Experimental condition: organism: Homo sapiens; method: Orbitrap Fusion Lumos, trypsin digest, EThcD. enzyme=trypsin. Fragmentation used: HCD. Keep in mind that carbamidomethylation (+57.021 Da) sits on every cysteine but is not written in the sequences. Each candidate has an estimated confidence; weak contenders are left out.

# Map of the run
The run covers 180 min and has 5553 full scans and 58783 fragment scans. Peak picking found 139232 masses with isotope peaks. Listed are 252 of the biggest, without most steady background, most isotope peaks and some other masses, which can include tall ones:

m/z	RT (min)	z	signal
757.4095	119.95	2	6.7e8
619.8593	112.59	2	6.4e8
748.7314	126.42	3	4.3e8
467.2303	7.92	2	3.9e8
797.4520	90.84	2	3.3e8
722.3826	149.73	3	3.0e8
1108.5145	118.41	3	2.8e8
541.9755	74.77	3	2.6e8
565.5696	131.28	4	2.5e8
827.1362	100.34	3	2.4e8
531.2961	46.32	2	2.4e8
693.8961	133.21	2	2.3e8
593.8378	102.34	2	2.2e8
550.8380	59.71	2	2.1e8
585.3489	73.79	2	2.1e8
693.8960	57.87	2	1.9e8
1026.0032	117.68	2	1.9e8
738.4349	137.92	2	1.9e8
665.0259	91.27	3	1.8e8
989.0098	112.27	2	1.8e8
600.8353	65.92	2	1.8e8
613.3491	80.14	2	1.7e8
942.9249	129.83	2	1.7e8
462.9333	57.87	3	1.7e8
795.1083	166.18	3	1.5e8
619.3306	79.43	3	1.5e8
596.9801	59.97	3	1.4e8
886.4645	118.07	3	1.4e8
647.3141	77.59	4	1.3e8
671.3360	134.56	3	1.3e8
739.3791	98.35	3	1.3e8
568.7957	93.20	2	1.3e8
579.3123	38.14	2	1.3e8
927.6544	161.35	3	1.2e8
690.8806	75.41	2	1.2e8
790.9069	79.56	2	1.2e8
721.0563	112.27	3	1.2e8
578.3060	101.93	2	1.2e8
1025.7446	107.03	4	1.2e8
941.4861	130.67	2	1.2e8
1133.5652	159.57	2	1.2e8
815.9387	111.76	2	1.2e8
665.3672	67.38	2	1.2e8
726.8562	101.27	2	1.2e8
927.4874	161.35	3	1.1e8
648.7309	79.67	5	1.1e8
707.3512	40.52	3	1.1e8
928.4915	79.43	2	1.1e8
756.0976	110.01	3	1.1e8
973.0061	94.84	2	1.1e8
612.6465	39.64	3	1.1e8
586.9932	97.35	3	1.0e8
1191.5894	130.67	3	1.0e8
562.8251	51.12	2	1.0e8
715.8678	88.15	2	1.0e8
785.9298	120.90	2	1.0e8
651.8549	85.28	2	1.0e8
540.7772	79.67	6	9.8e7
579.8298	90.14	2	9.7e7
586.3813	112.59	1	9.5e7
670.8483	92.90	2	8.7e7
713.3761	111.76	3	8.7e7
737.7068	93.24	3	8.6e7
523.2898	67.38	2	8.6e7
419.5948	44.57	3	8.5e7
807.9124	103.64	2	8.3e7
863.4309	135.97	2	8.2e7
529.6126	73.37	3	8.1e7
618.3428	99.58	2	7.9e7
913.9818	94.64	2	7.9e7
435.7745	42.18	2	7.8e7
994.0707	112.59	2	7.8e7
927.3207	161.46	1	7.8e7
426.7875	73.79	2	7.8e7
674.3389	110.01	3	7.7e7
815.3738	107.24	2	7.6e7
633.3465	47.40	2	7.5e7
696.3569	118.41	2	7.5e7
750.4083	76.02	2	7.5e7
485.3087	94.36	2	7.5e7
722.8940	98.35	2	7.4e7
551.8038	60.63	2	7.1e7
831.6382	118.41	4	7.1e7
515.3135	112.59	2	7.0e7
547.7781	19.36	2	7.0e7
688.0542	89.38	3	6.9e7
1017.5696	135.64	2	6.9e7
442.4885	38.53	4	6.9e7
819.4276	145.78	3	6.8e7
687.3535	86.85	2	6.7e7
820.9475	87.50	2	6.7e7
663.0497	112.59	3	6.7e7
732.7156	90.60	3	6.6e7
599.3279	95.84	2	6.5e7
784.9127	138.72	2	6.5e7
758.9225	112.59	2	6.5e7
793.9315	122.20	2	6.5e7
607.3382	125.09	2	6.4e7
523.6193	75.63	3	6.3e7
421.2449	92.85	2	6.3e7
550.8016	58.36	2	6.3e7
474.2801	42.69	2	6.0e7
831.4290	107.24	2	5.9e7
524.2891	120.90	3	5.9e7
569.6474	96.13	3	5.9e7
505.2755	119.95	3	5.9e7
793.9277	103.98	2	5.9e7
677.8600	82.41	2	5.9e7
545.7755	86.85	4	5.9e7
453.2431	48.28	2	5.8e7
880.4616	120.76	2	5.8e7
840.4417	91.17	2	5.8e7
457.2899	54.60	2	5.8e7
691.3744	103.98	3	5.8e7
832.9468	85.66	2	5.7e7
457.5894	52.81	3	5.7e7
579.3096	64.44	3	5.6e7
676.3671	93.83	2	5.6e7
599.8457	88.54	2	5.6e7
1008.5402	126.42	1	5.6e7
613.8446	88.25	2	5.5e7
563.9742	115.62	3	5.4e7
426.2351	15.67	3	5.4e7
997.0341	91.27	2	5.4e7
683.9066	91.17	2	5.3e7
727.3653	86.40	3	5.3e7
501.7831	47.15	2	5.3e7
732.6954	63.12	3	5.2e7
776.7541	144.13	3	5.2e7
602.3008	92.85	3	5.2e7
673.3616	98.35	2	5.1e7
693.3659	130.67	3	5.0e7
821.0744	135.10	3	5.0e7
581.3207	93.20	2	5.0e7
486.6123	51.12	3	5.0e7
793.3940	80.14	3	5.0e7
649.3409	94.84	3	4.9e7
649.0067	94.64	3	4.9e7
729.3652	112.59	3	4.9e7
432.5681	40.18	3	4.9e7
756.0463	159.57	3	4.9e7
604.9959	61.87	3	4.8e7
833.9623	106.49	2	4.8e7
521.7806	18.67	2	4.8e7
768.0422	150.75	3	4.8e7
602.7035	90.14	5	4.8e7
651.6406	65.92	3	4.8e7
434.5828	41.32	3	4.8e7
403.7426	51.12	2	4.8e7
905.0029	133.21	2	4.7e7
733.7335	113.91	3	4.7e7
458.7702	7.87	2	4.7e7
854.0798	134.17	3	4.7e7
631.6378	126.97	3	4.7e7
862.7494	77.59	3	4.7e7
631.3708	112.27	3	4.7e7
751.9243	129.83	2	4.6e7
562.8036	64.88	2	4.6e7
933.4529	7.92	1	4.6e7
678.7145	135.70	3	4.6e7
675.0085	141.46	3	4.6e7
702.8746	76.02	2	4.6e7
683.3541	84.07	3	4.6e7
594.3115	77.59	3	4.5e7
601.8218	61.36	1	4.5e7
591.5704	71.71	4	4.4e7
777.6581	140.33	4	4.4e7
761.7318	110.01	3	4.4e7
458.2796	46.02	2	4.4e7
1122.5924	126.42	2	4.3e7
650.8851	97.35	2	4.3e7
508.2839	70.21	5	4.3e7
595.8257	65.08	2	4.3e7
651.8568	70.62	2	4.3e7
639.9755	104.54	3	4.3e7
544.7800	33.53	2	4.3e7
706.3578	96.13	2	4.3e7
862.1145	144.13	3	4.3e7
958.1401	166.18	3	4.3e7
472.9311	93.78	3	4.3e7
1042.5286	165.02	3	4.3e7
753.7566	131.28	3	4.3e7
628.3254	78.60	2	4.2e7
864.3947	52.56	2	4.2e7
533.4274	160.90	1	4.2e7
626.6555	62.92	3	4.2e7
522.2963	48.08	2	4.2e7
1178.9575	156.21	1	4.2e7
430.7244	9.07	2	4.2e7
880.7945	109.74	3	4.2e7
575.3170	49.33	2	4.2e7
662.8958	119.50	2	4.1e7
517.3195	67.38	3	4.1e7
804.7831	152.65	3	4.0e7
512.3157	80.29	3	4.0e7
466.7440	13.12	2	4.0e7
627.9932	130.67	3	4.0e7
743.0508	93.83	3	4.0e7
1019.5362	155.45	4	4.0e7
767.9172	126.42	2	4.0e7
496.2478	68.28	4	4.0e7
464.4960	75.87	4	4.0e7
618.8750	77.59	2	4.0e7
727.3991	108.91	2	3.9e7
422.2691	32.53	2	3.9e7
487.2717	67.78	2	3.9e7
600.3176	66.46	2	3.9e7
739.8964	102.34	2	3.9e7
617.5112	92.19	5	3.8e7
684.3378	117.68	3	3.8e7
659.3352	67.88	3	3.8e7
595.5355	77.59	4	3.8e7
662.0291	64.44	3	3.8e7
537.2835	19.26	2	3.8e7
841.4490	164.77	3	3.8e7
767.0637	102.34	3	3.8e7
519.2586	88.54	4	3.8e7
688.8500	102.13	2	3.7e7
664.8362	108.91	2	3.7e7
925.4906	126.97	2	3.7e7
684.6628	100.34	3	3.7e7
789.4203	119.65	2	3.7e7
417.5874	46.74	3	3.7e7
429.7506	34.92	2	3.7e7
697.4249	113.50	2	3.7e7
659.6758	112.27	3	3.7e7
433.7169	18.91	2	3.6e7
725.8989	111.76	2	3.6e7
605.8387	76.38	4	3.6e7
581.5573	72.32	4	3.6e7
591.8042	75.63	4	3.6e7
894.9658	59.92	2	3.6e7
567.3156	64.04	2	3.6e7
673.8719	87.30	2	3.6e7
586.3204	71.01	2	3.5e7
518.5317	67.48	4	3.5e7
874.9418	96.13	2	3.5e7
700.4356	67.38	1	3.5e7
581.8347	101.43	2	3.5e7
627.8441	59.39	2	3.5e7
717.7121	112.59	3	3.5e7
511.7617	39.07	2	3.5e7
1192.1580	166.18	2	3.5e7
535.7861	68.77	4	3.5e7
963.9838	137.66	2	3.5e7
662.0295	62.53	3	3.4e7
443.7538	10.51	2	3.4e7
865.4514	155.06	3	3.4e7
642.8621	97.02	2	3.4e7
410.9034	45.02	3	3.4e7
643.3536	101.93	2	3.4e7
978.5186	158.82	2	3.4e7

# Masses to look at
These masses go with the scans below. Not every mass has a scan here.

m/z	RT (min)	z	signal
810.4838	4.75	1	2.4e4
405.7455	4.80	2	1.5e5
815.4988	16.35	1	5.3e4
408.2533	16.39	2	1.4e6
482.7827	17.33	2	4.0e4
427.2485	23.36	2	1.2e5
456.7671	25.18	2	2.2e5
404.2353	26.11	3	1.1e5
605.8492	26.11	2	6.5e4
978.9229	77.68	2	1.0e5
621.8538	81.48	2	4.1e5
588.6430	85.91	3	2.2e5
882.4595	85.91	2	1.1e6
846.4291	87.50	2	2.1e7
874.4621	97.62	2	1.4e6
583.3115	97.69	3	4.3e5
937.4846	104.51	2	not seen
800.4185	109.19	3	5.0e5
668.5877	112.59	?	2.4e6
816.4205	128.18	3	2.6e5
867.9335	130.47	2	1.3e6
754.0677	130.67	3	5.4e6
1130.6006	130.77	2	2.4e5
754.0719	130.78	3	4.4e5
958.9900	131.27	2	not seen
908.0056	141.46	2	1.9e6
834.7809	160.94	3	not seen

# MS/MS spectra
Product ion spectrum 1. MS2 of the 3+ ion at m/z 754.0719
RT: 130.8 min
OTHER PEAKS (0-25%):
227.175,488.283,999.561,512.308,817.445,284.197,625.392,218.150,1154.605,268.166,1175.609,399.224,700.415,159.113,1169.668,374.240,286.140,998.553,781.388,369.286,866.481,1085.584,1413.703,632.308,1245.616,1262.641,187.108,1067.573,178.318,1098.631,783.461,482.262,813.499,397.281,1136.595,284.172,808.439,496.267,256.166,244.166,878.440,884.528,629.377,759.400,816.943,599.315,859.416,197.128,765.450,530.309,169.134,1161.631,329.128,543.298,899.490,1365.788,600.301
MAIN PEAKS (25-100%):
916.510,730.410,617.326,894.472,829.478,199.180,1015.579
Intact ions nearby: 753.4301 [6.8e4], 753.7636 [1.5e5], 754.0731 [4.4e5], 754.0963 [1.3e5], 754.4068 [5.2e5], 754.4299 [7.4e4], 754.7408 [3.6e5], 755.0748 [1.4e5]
Possible identities:
  IIGIDLGTTNSCVSVLENGVAK - good, 90%
Ions assigned: 218.150 is y2, 159.113 is y3++, 374.240 is y4, 488.283 is y5, 617.326 is y6, 730.410 is y7, 829.478 is y8, 916.510 is y9, 1015.579 is y10, 1175.609 is y11, 1262.641 is y12, 227.175 is b2, 284.197 is b3, 397.281 is b4, 512.308 is b5, 625.392 is b6, 783.461 is b8, 998.553 is b10, 1085.584 is b11, 1245.616 is b12, 599.315 is y6-H2O, 600.301 is y6-NH3, 899.490 is y9-NH3, 765.450 is b8-H2O, 1067.573 is b11-H2O, 1413.703 is b14-H2O, 199.180 is a2, 369.286 is a4, 187.108 is int VS, 286.140 is int GID, 399.224 is int IGID
Probably mixed in: YGYKPTAIPVAVDALAVFVHK (3+), giving 284.172 is y2, 530.309 is y4, 629.377 is y5, 700.415 is y6, 781.388 is b7, 813.499 is y7, 894.472 is b8, 999.561 is y9, 1098.631 is y10, 1161.631 is b11, 1169.668 is y11, 1365.788 is y13

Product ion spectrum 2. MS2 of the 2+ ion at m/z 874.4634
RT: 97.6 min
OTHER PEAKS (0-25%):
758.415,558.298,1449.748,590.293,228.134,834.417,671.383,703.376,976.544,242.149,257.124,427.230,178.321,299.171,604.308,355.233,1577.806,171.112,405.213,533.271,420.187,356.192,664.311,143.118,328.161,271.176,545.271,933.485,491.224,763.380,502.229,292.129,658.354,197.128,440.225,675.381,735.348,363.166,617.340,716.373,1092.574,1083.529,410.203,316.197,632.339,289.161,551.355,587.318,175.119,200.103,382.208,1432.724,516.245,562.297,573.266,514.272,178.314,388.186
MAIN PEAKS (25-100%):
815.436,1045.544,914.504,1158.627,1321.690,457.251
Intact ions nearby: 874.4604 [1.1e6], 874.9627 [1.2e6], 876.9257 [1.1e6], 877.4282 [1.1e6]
Possible identities:
  AVGAQYLMVGSITPAGGR - firm, 99%
Ions assigned: 175.119 is y1, 289.161 is y3, 457.251 is y5, 558.298 is y6, 671.383 is y7, 758.415 is y8, 815.436 is y9, 914.504 is y10, 1045.544 is y11, 1158.627 is y12, 1321.690 is y13, 1449.748 is y14, 1577.806 is y16, 171.112 is b2, 228.134 is b3, 299.171 is b4, 427.230 is b5, 590.293 is b6, 703.376 is b7, 834.417 is b8, 933.485 is b9, 440.225 is y5-NH3, 514.272 is y11-H2O++, 1432.724 is y14-NH3, 716.373 is y14-H2O++, 410.203 is b5-NH3, 573.266 is b6-NH3, 143.118 is a2, 271.176 is a4, 562.297 is a6, 675.381 is a7, 200.103 is int AQ, 257.124 is int GAQ, 292.129 is int QY, 356.192 is int VGAQ, 363.166 is int AQY, 405.213 is int QYL, 420.187 is int GAQY

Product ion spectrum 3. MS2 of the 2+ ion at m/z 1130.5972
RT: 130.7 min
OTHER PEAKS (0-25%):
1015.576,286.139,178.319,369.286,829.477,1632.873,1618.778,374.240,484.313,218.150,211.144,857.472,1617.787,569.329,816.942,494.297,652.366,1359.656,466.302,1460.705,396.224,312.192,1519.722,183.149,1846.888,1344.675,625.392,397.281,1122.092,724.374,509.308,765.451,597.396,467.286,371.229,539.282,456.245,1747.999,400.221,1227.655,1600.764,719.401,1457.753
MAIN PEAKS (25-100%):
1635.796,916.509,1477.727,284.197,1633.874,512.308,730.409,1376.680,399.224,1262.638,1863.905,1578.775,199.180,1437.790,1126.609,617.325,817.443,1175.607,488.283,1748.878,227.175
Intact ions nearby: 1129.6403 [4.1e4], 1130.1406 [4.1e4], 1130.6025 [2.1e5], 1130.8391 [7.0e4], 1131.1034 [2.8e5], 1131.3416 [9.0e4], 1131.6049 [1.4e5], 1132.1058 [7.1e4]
The same neutral mass as scan 1, at another charge and at about the same time. The peaks in common include scan 1's y5, y6, y7, y8, y9, y10, y11 and y12.
Possible identities:
  IIGIDLGTTNSCVSVLENGVAK - firm, 99%
Ions assigned: 218.150 is y2, 374.240 is y4, 488.283 is y5, 617.325 is y6, 730.409 is y7, 829.477 is y8, 916.509 is y9, 1015.576 is y10, 1175.607 is y11, 1262.638 is y12, 1376.680 is y13, 1477.727 is y14, 1578.775 is y15, 1635.796 is y16, 1748.878 is y17, 1863.905 is y18, 227.175 is b2, 284.197 is b3, 397.281 is b4, 512.308 is b5, 625.392 is b6, 1344.675 is b13, 1359.656 is y13-NH3, 1460.705 is y14-NH3, 1617.787 is y16-H2O, 1618.778 is y16-NH3, 1846.888 is y18-NH3, 494.297 is b5-H2O, 765.451 is b8-H2O, 199.180 is a2, 369.286 is a4, 484.313 is a5, 597.396 is a6, 1122.092 is precursor-NH3++, 286.139 is int GID, 399.224 is int IGID, 456.245 is int VLEN

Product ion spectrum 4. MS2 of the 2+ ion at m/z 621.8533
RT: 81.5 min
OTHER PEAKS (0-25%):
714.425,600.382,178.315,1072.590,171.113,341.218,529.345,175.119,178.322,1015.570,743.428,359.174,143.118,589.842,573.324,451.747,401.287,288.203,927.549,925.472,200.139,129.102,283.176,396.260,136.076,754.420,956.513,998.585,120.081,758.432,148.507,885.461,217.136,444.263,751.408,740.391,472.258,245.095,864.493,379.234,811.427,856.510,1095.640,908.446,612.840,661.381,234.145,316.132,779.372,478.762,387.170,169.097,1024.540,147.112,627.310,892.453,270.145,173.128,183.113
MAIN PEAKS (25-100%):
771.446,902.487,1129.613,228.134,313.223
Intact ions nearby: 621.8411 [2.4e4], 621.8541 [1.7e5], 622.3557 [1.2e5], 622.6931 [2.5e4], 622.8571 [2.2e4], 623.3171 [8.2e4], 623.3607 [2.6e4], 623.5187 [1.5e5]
Possible identities:
  IGGLMGNAQLLR - tentative, 50%
  LGGLMGNAQLLR - tentative, 50%
Ions assigned (best match): 175.119 is y1, 288.203 is y2, 401.287 is y3, 529.345 is y4, 600.382 is y5, 714.425 is y6, 771.446 is y7, 902.487 is y8, 451.747 is y8++, 1015.570 is y9, 1072.590 is y10, 1129.613 is y11, 171.113 is b2, 228.134 is b3, 341.218 is b4, 472.258 is b5, 754.420 is y7-NH3, 885.461 is y8-NH3, 143.118 is a2, 200.139 is a3, 313.223 is a4, 444.263 is a5, 359.174 is int GGLM

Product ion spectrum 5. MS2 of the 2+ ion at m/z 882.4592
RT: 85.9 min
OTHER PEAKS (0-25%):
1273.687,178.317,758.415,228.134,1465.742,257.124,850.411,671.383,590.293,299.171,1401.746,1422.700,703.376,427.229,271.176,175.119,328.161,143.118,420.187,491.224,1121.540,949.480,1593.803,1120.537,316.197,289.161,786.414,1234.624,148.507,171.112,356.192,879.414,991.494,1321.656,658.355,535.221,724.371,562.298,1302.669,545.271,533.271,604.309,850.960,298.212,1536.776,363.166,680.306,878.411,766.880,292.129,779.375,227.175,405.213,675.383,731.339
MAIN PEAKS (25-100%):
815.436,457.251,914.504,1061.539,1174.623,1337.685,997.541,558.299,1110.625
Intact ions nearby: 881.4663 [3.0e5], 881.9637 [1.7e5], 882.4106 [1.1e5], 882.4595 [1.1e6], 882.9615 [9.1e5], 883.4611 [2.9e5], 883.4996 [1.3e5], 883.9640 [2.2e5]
Compared with scan 2, the neutral mass is about 15.99 Da heavier. Shared peaks include scan 2's y1, y3, y5, y6, y7, y8, y9 and y10. Moved by the same mass: scan 2's b8 to 850.411, b9 to 949.480, y11 to 1061.539, y12 to 1174.623, y13 to 1337.685.
Possible identities:
  AVGAQYLM(ox)VGSITPAGGR - firm, 99%
Ions assigned: 175.119 is y1, 289.161 is y3, 457.251 is y5, 558.299 is y6, 671.383 is y7, 758.415 is y8, 815.436 is y9, 914.504 is y10, 1061.539 is y11, 1174.623 is y12, 1337.685 is y13, 1465.742 is y14, 1536.776 is y15, 1593.803 is y16, 171.112 is b2, 228.134 is b3, 299.171 is b4, 427.229 is b5, 590.293 is b6, 703.376 is b7, 850.411 is b8, 949.480 is b9, 997.541 is y11-CH4SO, 1110.625 is y12-CH4SO, 1273.687 is y13-CH4SO, 1401.746 is y14-CH4SO, 724.371 is y14-H2O++, 786.414 is b8-CH4SO, 143.118 is a2, 271.176 is a4, 562.298 is a6, 675.383 is a7, 257.124 is int GAQ, 292.129 is int QY, 356.192 is int VGAQ, 363.166 is int AQY, 405.213 is int QYL, 420.187 is int GAQY

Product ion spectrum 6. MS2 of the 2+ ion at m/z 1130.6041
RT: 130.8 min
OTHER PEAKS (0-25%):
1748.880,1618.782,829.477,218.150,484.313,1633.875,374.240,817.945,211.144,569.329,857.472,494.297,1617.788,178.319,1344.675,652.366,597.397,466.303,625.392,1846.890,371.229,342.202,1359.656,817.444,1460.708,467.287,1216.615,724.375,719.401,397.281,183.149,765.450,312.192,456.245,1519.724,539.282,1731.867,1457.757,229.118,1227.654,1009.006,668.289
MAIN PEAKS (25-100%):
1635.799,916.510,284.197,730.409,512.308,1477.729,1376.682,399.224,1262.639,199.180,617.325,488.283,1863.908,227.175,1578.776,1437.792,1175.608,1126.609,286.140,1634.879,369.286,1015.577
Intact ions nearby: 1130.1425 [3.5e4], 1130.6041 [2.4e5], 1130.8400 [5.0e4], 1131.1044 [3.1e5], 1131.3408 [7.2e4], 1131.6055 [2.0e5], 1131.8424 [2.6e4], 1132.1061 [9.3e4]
Same neutral mass as scan 1, at another charge and at about the same time. The peaks in common include that scan's y5, y6, y7, y8, y9, y10, y11 and y12.
Possible identities:
  IIGIDLGTTNSCVSVLENGVAK - good, 90%
Ions assigned: 218.150 is y2, 374.240 is y4, 488.283 is y5, 617.325 is y6, 730.409 is y7, 829.477 is y8, 916.510 is y9, 1015.577 is y10, 1175.608 is y11, 1262.639 is y12, 1376.682 is y13, 1477.729 is y14, 1578.776 is y15, 1635.799 is y16, 1748.880 is y17, 1863.908 is y18, 227.175 is b2, 284.197 is b3, 397.281 is b4, 512.308 is b5, 625.392 is b6, 1344.675 is b13, 1359.656 is y13-NH3, 1460.708 is y14-NH3, 1617.788 is y16-H2O, 1618.782 is y16-NH3, 1731.867 is y17-NH3, 1846.890 is y18-NH3, 1009.006 is y20-NH3++, 494.297 is b5-H2O, 765.450 is b8-H2O, 199.180 is a2, 369.286 is a4, 484.313 is a5, 597.397 is a6, 229.118 is int ID, 286.140 is int GID, 342.202 is int IDL, 399.224 is int IGID, 456.245 is int VLEN

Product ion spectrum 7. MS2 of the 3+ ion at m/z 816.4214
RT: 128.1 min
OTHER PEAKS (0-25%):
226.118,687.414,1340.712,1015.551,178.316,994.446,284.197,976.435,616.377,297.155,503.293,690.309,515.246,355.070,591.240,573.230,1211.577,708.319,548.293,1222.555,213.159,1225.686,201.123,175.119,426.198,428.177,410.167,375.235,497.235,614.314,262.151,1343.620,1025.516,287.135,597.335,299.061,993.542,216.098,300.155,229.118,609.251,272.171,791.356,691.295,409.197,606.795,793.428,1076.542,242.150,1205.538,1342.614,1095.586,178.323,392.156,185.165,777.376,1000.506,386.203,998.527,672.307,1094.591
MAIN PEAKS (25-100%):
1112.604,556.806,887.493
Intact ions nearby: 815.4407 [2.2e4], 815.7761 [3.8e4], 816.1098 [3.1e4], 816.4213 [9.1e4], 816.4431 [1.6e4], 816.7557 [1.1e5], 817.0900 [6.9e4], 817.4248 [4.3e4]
Possible identities:
  ENTTYVTNAIDIPQAEALQLSR - firm, 99%
Ions assigned: 175.119 is y1, 262.151 is y2, 375.235 is y3, 503.293 is y4, 616.377 is y5, 687.414 is y6, 887.493 is y8, 1015.551 is y9, 1112.604 is y10, 556.806 is y10++, 1225.686 is y11, 1340.712 is y12, 609.251 is b5, 708.319 is b6, 994.446 is b9, 1222.555 is b11, 998.527 is y9-NH3, 1094.591 is y10-H2O, 1095.586 is y10-NH3, 548.293 is y10-NH3++, 428.177 is b4-H2O, 591.240 is b5-H2O, 690.309 is b6-H2O, 691.295 is b6-NH3, 791.356 is b7-H2O, 976.435 is b9-H2O, 1205.538 is b11-NH3, 216.098 is a2, 201.123 is int VT, 226.118 is int PQ, 229.118 is int ID, 242.150 is int LQ, 287.135 is int TNA, 297.155 is int PQA, 300.155 is int AID, 386.203 is int VTNA, 426.198 is int PQAE, 497.235 is int PQAEA

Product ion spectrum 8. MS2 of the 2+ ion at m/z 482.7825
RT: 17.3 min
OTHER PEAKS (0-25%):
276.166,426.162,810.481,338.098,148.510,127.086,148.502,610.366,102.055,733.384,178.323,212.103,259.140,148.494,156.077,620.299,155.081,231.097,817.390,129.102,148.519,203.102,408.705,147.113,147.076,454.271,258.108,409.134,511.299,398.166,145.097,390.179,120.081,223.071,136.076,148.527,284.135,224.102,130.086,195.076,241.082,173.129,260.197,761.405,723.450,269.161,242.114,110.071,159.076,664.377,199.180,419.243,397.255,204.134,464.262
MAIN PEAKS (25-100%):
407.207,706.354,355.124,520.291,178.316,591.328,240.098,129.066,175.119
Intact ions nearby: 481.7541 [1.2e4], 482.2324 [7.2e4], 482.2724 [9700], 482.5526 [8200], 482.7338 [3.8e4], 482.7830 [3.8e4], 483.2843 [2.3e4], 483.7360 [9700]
Possible identities:
  GPSLVNHLK - good, 90%
Ions assigned: 147.113 is y1, 260.197 is y2, 397.255 is y3, 511.299 is y4, 610.366 is y5, 723.450 is y6, 810.481 is y7, 155.081 is b2, 242.114 is b3, 129.102 is y1-H2O, 130.086 is y1-NH3, 224.102 is b3-H2O, 127.086 is a2, 110.071 is H immonium

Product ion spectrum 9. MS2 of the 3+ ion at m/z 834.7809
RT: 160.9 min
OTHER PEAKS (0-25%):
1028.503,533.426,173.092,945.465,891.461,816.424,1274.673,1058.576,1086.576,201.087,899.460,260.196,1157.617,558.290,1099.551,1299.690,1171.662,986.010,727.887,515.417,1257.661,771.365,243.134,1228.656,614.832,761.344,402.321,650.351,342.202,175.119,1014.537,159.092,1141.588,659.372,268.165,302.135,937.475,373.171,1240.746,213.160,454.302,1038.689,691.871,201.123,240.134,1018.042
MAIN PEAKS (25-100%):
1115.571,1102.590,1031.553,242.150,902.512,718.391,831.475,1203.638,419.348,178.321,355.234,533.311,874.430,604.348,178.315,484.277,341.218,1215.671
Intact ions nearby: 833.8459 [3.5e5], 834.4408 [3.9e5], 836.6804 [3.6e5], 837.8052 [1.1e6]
Possible identities:
  VVVEKPFGSDLQTAEALNACLLK - good, 90%
Ions assigned: 260.196 is y2, 533.311 is y4, 604.348 is y5, 718.391 is y6, 831.475 is y7, 902.512 is y8, 1031.553 is y9, 1102.590 is y10, 1203.638 is y11, 1299.690 is b12, 650.351 is b12++, 1014.537 is y9-NH3, 691.871 is b13-H2O++, 302.135 is int TAE, 373.171 is int GSDL

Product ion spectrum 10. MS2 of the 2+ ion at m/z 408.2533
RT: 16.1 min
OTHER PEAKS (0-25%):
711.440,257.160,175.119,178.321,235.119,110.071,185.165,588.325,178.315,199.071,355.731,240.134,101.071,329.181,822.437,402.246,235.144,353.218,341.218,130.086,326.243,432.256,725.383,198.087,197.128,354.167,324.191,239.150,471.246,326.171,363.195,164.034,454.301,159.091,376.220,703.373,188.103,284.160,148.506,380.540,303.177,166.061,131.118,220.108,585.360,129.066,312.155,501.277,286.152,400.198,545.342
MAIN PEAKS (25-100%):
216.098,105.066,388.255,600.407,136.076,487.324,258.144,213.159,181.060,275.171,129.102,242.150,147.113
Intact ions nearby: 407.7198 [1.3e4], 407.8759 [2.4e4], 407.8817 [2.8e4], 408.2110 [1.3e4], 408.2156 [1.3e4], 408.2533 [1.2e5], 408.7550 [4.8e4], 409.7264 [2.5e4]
Possible identities:
  SQIVLQK - firm, 99%
Ions assigned: 147.113 is y1, 275.171 is y2, 388.255 is y3, 487.324 is y4, 600.407 is y5, 216.098 is b2, 329.181 is b3, 129.102 is y1-H2O, 130.086 is y1-NH3, 257.160 is y2-H2O, 258.144 is y2-NH3, 711.440 is y6-NH3, 198.087 is b2-H2O, 199.071 is b2-NH3, 312.155 is b3-NH3, 188.103 is a2, 185.165 is int IV-CO, 213.159 is int IV, 242.150 is int QI, 326.243 is int IVL, 341.218 is int QIV, 454.301 is int QIVL, 101.071 is Q immonium

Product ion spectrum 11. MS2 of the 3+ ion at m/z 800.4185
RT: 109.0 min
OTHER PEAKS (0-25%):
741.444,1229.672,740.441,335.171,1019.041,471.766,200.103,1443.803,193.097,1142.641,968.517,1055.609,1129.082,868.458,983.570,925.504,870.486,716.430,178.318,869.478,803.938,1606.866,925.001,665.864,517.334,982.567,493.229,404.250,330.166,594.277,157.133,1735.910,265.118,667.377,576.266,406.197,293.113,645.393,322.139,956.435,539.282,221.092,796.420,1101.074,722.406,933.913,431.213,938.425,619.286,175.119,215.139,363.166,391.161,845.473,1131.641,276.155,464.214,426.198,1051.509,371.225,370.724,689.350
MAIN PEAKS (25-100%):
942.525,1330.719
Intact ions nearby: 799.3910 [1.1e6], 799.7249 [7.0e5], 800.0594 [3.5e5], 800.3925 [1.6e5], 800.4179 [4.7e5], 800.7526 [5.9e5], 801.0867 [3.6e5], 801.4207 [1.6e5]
Possible identities:
  AAGYTSIEYITSSLPEAQLKEK - firm, 99%
Ions assigned: 276.155 is y2, 404.250 is y3, 517.334 is y4, 645.393 is y5, 716.430 is y6, 845.473 is y7, 942.525 is y8, 471.766 is y8++, 1055.609 is y9, 1142.641 is y10, 1229.672 is y11, 1330.719 is y12, 665.864 is y12++, 1443.803 is y13, 722.406 is y13++, 1606.866 is y14, 803.938 is y14++, 1735.910 is y15, 868.458 is y15++, 925.001 is y16++, 968.517 is y17++, 1019.041 is y18++, 1129.082 is y20++, 200.103 is b3, 363.166 is b4, 464.214 is b5, 956.435 is b9, 925.504 is y8-NH3, 938.425 is b9-H2O, 1051.509 is b10-H2O, 335.171 is a4, 193.097 is int GY-CO, 215.139 is int IT, 221.092 is int GY, 265.118 is int YT, 293.113 is int EY, 322.139 is int GYT, 330.166 is int SIE, 371.225 is int LKE, 406.197 is int IEY, 426.198 is int PEAQ, 431.213 is int TSIE, 493.229 is int SIEY, 539.282 is int PEAQL, 667.377 is int PEAQLK

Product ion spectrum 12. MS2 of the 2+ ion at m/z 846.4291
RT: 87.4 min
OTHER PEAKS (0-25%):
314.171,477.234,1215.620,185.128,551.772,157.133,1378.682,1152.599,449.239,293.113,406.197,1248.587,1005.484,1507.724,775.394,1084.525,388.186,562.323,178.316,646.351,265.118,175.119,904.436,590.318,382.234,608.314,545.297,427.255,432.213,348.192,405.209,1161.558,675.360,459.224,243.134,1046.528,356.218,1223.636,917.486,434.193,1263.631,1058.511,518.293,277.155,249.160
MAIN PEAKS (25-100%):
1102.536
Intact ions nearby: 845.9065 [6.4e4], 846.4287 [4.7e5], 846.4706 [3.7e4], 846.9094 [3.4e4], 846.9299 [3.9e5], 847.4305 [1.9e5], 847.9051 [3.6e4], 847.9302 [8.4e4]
Possible identities:
  AIEYLPTEEQLTER - firm, 99%
Ions assigned: 175.119 is y1, 405.209 is y3, 518.293 is y4, 646.351 is y5, 775.394 is y6, 904.436 is y7, 1005.484 is y8, 1102.536 is y9, 551.772 is y9++, 1215.620 is y10, 608.314 is y10++, 1378.682 is y11, 1507.724 is y12, 185.128 is b2, 314.171 is b3, 477.234 is b4, 590.318 is b5, 388.186 is y3-NH3, 1084.525 is y9-H2O, 459.224 is b4-H2O, 157.133 is a2, 449.239 is a4, 562.323 is a5, 243.134 is int IE, 249.160 is int YL-CO, 265.118 is int EY-CO, 277.155 is int YL, 293.113 is int EY, 406.197 is int IEY
Probably mixed in: ANSGLSDEEIQQMIR (2+), giving 675.360 is y5, 917.486 is y7, 1046.528 is y8, 1161.558 is y9, 1248.587 is y10

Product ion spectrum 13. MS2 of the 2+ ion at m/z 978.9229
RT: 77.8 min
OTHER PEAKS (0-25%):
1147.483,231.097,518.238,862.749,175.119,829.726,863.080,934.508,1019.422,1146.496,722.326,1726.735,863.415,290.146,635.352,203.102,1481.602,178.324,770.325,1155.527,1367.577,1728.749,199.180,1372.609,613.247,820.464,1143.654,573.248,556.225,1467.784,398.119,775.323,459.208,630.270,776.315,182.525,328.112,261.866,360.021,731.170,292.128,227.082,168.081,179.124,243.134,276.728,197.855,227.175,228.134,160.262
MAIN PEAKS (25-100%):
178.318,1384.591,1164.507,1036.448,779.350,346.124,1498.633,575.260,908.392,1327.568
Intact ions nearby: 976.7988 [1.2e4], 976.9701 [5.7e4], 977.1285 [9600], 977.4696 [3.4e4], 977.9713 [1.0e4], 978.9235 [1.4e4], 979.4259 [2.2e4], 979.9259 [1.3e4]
Possible identities:
  TEDLNGYQQEGFGPMDR - firm, 99%
Ions assigned: 175.119 is y1, 290.146 is y2, 518.238 is y4, 575.260 is y5, 722.326 is y6, 779.350 is y7, 908.392 is y8, 1036.448 is y9, 1164.507 is y10, 1327.568 is y11, 1384.591 is y12, 1498.633 is y13, 1726.735 is y15, 231.097 is b2, 346.124 is b3, 459.208 is b4, 573.248 is b5, 630.270 is b6, 1019.422 is y9-NH3, 1146.496 is y10-H2O, 1147.483 is y10-NH3, 1367.577 is y12-NH3, 1481.602 is y13-NH3, 328.112 is b3-H2O, 556.225 is b5-NH3, 613.247 is b6-NH3, 775.323 is b7-H2O, 776.315 is b7-NH3, 203.102 is a2, 228.134 is int LN, 292.128 is int YQ

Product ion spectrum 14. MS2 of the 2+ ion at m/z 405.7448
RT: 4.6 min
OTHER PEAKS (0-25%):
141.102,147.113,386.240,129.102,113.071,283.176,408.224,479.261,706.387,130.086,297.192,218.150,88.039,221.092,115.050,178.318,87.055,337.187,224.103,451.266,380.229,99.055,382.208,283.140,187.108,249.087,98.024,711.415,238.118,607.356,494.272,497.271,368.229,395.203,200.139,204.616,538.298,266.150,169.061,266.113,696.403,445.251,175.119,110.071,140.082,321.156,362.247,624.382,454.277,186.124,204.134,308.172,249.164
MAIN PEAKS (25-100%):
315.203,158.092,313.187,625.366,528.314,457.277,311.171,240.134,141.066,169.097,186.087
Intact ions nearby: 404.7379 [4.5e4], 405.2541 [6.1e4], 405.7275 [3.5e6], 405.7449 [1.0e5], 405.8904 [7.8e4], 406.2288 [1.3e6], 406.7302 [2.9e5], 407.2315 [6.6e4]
Possible identities:
  VSAVHVAK - good, 90%
Ions assigned: 147.113 is y1, 218.150 is y2, 454.277 is y4, 624.382 is y6, 711.415 is y7, 187.108 is b2, 494.272 is b5, 129.102 is y1-H2O, 130.086 is y1-NH3, 200.139 is y2-H2O, 607.356 is y6-NH3, 169.097 is b2-H2O, 240.134 is b3-H2O, 110.071 is H immonium
Probably mixed in: NAPAAAPAK (2+), giving 186.087 is b2, 283.140 is b3, 315.203 is y3, 386.240 is y4, 457.277 is y5, 528.314 is y6, 625.366 is y7, 696.403 is y8

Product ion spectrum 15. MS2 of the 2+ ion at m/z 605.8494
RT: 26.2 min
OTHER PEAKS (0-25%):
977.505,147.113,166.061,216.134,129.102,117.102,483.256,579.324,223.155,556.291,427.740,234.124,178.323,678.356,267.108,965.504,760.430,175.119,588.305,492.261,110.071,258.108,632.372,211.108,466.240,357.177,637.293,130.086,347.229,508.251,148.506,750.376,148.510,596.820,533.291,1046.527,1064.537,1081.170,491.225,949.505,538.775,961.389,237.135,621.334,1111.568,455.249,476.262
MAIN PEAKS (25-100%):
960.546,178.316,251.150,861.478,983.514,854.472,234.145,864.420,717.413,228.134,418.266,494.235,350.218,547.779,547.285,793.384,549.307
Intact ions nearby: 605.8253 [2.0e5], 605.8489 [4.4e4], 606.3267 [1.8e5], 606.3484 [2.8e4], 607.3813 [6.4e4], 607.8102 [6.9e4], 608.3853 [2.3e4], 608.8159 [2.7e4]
Possible identities:
  LHVTQTAITAR - firm, 99%
Ions assigned: 175.119 is y1, 632.372 is y6, 760.430 is y7, 861.478 is y8, 960.546 is y9, 549.307 is y10++, 251.150 is b2, 350.218 is b3, 579.324 is b5, 223.155 is a2, 466.240 is int HVTQ, 110.071 is H immonium
Probably mixed in: VQEHIADALSK (2+), giving 147.113 is y1, 228.134 is b2, 234.145 is y2, 347.229 is y3, 357.177 is b3, 418.266 is y4, 494.235 is b4, 533.291 is y5, 678.356 is b6, 717.413 is y7, 793.384 is b7, 854.472 is y8, 864.420 is b8, 977.505 is b9, 983.514 is y9, 1064.537 is b10, 1111.568 is y10

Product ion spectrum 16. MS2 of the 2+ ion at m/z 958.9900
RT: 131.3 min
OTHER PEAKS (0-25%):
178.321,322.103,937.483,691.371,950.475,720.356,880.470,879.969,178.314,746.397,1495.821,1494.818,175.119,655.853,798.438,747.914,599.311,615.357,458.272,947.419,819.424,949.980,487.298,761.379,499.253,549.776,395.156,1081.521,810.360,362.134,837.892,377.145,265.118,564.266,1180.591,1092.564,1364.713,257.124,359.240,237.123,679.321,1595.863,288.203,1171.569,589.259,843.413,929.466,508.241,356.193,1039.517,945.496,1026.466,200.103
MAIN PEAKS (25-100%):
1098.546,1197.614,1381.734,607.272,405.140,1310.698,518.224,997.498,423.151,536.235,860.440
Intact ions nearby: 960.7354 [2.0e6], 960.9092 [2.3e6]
Possible identities:
  (carb)-DYTIALVTHNMQQAIR - good, 85%
  other - speculative, 15%
Ions assigned: 175.119 is y1, 288.203 is y2, 359.240 is y3, 487.298 is y4, 615.357 is y5, 746.397 is y6, 860.440 is y7, 997.498 is y8, 499.253 is y8++, 1098.546 is y9, 549.776 is y9++, 1197.614 is y10, 599.311 is y10++, 1310.698 is y11, 655.853 is y11++, 1381.734 is y12, 691.371 is y12++, 1494.818 is y13, 747.914 is y13++, 1595.863 is y14, 798.438 is y14++, 879.969 is y15++, 322.103 is b2, 423.151 is b3, 536.235 is b4, 607.272 is b5, 720.356 is b6, 819.424 is b7, 1171.569 is b10, 843.413 is y7-NH3, 1081.521 is y9-NH3, 1180.591 is y10-NH3, 1364.713 is y12-NH3, 405.140 is b3-H2O, 518.224 is b4-H2O, 589.259 is b5-H2O, 1039.517 is b9-H2O, 395.156 is a3, 508.241 is a4, 949.980 is precursor-H2O++, 950.475 is precursor-NH3++, 200.103 is int QA, 237.123 is int YT-CO, 257.124 is int QQ, 265.118 is int YT, 880.470 is y15++ isotope, 1495.821 is y13 isotope

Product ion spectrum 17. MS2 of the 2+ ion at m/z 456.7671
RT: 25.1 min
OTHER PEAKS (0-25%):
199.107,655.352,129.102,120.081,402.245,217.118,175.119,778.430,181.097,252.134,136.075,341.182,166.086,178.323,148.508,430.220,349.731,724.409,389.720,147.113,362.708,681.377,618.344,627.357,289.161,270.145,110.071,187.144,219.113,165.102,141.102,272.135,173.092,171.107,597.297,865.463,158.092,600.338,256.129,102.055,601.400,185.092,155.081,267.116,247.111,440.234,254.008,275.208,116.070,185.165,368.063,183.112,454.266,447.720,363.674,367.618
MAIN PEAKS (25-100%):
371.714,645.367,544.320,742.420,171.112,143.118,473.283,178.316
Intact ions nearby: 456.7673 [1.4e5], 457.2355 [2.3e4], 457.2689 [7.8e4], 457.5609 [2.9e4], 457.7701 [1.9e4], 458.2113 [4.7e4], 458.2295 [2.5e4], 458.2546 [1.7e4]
Possible identities:
  AVPTAALNR - firm, 99%
Ions assigned: 175.119 is y1, 289.161 is y2, 402.245 is y3, 473.283 is y4, 544.320 is y5, 645.367 is y6, 742.420 is y7, 371.714 is y7++, 171.112 is b2, 158.092 is y1-NH3, 272.135 is y2-NH3, 627.357 is y6-H2O, 724.409 is y7-H2O, 362.708 is y7-H2O++, 143.118 is a2, 155.081 is int TA-H2O, 173.092 is int TA, 181.097 is int PT-H2O, 199.107 is int PT, 252.134 is int PTA-H2O, 270.145 is int PTA, 341.182 is int PTAA, 454.266 is int PTAAL

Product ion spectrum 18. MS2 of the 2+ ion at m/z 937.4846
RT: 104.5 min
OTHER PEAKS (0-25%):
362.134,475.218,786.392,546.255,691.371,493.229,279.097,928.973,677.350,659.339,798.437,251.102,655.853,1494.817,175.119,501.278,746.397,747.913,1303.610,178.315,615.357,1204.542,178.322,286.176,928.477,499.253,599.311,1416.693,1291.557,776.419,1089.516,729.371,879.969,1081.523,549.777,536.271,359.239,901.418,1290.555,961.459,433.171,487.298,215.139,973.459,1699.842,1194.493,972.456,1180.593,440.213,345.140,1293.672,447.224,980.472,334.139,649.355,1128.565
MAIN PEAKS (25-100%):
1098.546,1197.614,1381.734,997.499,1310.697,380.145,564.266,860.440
Against scan 16, the neutral mass is about 43.01 Da lighter. Shared peaks include scan 16's y11, y11++, y12, y12++, y13, y13++, y14++ and y15++. Moved by the same mass: scan 16's b2 to 279.097, b3 to 380.145, b4 to 493.229, b5 to 564.266, b6 to 677.350.
Possible identities:
  DYTIALVTHNMQQAIR - firm, 99%
Ions assigned: 175.119 is y1, 359.239 is y3, 487.298 is y4, 615.357 is y5, 746.397 is y6, 860.440 is y7, 997.499 is y8, 499.253 is y8++, 1098.546 is y9, 549.777 is y9++, 1197.614 is y10, 599.311 is y10++, 1310.697 is y11, 655.853 is y11++, 1381.734 is y12, 691.371 is y12++, 1494.817 is y13, 747.913 is y13++, 798.437 is y14++, 879.969 is y15++, 279.097 is b2, 380.145 is b3, 493.229 is b4, 564.266 is b5, 677.350 is b6, 776.419 is b7, 1128.565 is b10, 1699.842 is b15, 729.371 is y6-NH3, 980.472 is y8-NH3, 1081.523 is y9-NH3, 1180.593 is y10-NH3, 1293.672 is y11-NH3, 362.134 is b3-H2O, 475.218 is b4-H2O, 546.255 is b5-H2O, 659.339 is b6-H2O, 251.102 is a2, 536.271 is a5, 649.355 is a6, 928.477 is precursor-H2O++, 928.973 is precursor-NH3++, 215.139 is int TI, 286.176 is int TIA

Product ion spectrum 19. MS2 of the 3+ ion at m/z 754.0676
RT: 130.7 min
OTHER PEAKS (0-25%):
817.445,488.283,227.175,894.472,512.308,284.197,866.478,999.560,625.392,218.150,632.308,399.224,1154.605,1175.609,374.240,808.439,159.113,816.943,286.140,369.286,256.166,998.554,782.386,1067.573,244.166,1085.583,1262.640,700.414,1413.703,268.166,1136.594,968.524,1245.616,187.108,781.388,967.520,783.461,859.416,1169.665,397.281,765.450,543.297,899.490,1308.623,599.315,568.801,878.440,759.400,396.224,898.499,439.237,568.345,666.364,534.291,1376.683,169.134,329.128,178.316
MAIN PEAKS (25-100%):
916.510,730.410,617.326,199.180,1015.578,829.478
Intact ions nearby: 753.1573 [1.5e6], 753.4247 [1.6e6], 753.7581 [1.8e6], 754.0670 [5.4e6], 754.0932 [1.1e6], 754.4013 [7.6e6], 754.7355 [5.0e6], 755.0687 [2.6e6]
Same neutral mass as scan 3, at another charge and at about the same time. Recurring here: scan 3's y6, y7, y8, y9, y10, y11, y12 and y13.
Possible identities:
  IIGIDLGTTNSCVSVLENGVAK - firm, 99%
Ions assigned: 218.150 is y2, 159.113 is y3++, 374.240 is y4, 488.283 is y5, 617.326 is y6, 730.410 is y7, 829.478 is y8, 916.510 is y9, 1015.578 is y10, 1175.609 is y11, 1262.640 is y12, 1376.683 is y13, 227.175 is b2, 284.197 is b3, 397.281 is b4, 512.308 is b5, 625.392 is b6, 783.461 is b8, 998.554 is b10, 1085.583 is b11, 1245.616 is b12, 599.315 is y6-H2O, 898.499 is y9-H2O, 899.490 is y9-NH3, 781.388 is y15-NH3++, 765.450 is b8-H2O, 1067.573 is b11-H2O, 1413.703 is b14-H2O, 199.180 is a2, 369.286 is a4, 187.108 is int VS, 286.140 is int GID, 399.224 is int IGID
Probably mixed in: YGYKPTAIPVAVDALAVFVHK (3+), giving 700.414 is y6, 894.472 is b8, 999.560 is y9, 1169.665 is y11

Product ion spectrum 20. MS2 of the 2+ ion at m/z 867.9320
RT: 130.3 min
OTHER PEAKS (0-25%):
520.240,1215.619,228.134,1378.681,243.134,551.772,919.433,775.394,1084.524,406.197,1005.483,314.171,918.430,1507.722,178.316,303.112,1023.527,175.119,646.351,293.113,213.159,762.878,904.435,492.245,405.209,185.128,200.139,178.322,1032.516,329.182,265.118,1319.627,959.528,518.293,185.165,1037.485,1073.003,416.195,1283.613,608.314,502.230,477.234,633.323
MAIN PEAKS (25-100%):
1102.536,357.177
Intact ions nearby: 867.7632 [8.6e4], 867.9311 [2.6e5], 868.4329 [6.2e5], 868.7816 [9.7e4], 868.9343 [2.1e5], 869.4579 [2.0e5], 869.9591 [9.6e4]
Relative to scan 12, this peptide measures about 43.01 Da heavier. The peaks in common include that scan's y7, y8, y9, y9++, y10, y10++, y11 and y12. Moved by the same mass: scan 12's b2 to 228.134, b3 to 357.177, b4 to 520.240, b5 to 633.323.
Possible identities:
  (carb)-AIEYLPTEEQLTER - good, 85%
  other - speculative, 15%
Ions assigned: 175.119 is y1, 405.209 is y3, 518.293 is y4, 646.351 is y5, 775.394 is y6, 904.435 is y7, 1005.483 is y8, 1102.536 is y9, 551.772 is y9++, 1215.619 is y10, 608.314 is y10++, 1378.681 is y11, 1507.722 is y12, 228.134 is b2, 357.177 is b3, 520.240 is b4, 633.323 is b5, 1084.524 is y9-H2O, 502.230 is b4-H2O, 200.139 is a2, 329.182 is a3, 492.245 is a4, 243.134 is int IE, 265.118 is int EY-CO, 293.113 is int EY, 406.197 is int IEY

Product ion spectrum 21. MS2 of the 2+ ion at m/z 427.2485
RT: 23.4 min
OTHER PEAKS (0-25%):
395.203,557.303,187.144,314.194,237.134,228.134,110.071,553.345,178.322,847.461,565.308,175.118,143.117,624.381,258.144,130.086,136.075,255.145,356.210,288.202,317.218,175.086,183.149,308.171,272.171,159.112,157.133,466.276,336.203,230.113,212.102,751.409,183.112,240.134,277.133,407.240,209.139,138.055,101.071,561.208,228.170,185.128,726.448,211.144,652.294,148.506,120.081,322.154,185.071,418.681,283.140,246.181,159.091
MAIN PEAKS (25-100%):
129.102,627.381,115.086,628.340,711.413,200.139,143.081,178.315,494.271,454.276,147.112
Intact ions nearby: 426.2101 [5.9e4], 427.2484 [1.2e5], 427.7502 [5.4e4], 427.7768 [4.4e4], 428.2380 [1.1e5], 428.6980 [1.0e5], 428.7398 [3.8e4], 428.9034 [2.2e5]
Compared with scan 14, the neutral mass is about 43.01 Da heavier. The peaks in common include that scan's y1, y4, y6 and y7. Shifted by that mass: scan 14's b2 to 230.113.
Possible identities:
  (carb)-VSAVHVAK - good, 85%
  other - speculative, 15%
Ions assigned: 147.112 is y1, 317.218 is y3, 454.276 is y4, 553.345 is y5, 624.381 is y6, 711.413 is y7, 356.210 is y7++, 143.081 is b1, 230.113 is b2, 129.102 is y1-H2O, 130.086 is y1-NH3, 200.139 is y2-H2O, 212.102 is b2-H2O, 283.140 is b3-H2O, 115.086 is a1, 240.134 is int SAV-H2O, 258.144 is int SAV, 308.171 is int AVH, 336.203 is int VHV, 395.203 is int SAVH, 407.240 is int AVHV, 110.071 is H immonium

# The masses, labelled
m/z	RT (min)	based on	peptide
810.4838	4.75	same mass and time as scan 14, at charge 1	VSAVHVAK
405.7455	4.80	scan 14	VSAVHVAK
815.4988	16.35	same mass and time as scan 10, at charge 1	SQIVLQK
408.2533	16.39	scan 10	SQIVLQK
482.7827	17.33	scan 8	GPSLVNHLK
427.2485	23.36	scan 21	(carb)-VSAVHVAK
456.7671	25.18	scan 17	AVPTAALNR
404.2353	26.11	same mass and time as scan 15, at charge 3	LHVTQTAITAR
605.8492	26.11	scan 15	LHVTQTAITAR
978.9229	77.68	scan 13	TEDLNGYQQEGFGPMDR
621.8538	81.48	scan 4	IGGLMGNAQLLR (I or L uncertain)
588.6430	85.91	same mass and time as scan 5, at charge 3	AVGAQYLM(ox)VGSITPAGGR
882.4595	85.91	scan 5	AVGAQYLM(ox)VGSITPAGGR
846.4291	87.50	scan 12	AIEYLPTEEQLTER
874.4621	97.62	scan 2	AVGAQYLMVGSITPAGGR
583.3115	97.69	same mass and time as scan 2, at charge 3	AVGAQYLMVGSITPAGGR
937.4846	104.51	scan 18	DYTIALVTHNMQQAIR
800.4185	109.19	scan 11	AAGYTSIEYITSSLPEAQLKEK
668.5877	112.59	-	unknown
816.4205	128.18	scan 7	ENTTYVTNAIDIPQAEALQLSR
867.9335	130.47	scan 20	(carb)-AIEYLPTEEQLTER
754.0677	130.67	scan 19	IIGIDLGTTNSCVSVLENGVAK
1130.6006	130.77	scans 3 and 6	IIGIDLGTTNSCVSVLENGVAK
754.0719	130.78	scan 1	IIGIDLGTTNSCVSVLENGVAK
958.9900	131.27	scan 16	(carb)-DYTIALVTHNMQQAIR
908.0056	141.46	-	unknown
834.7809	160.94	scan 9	VVVEKPFGSDLQTAEALNACLLK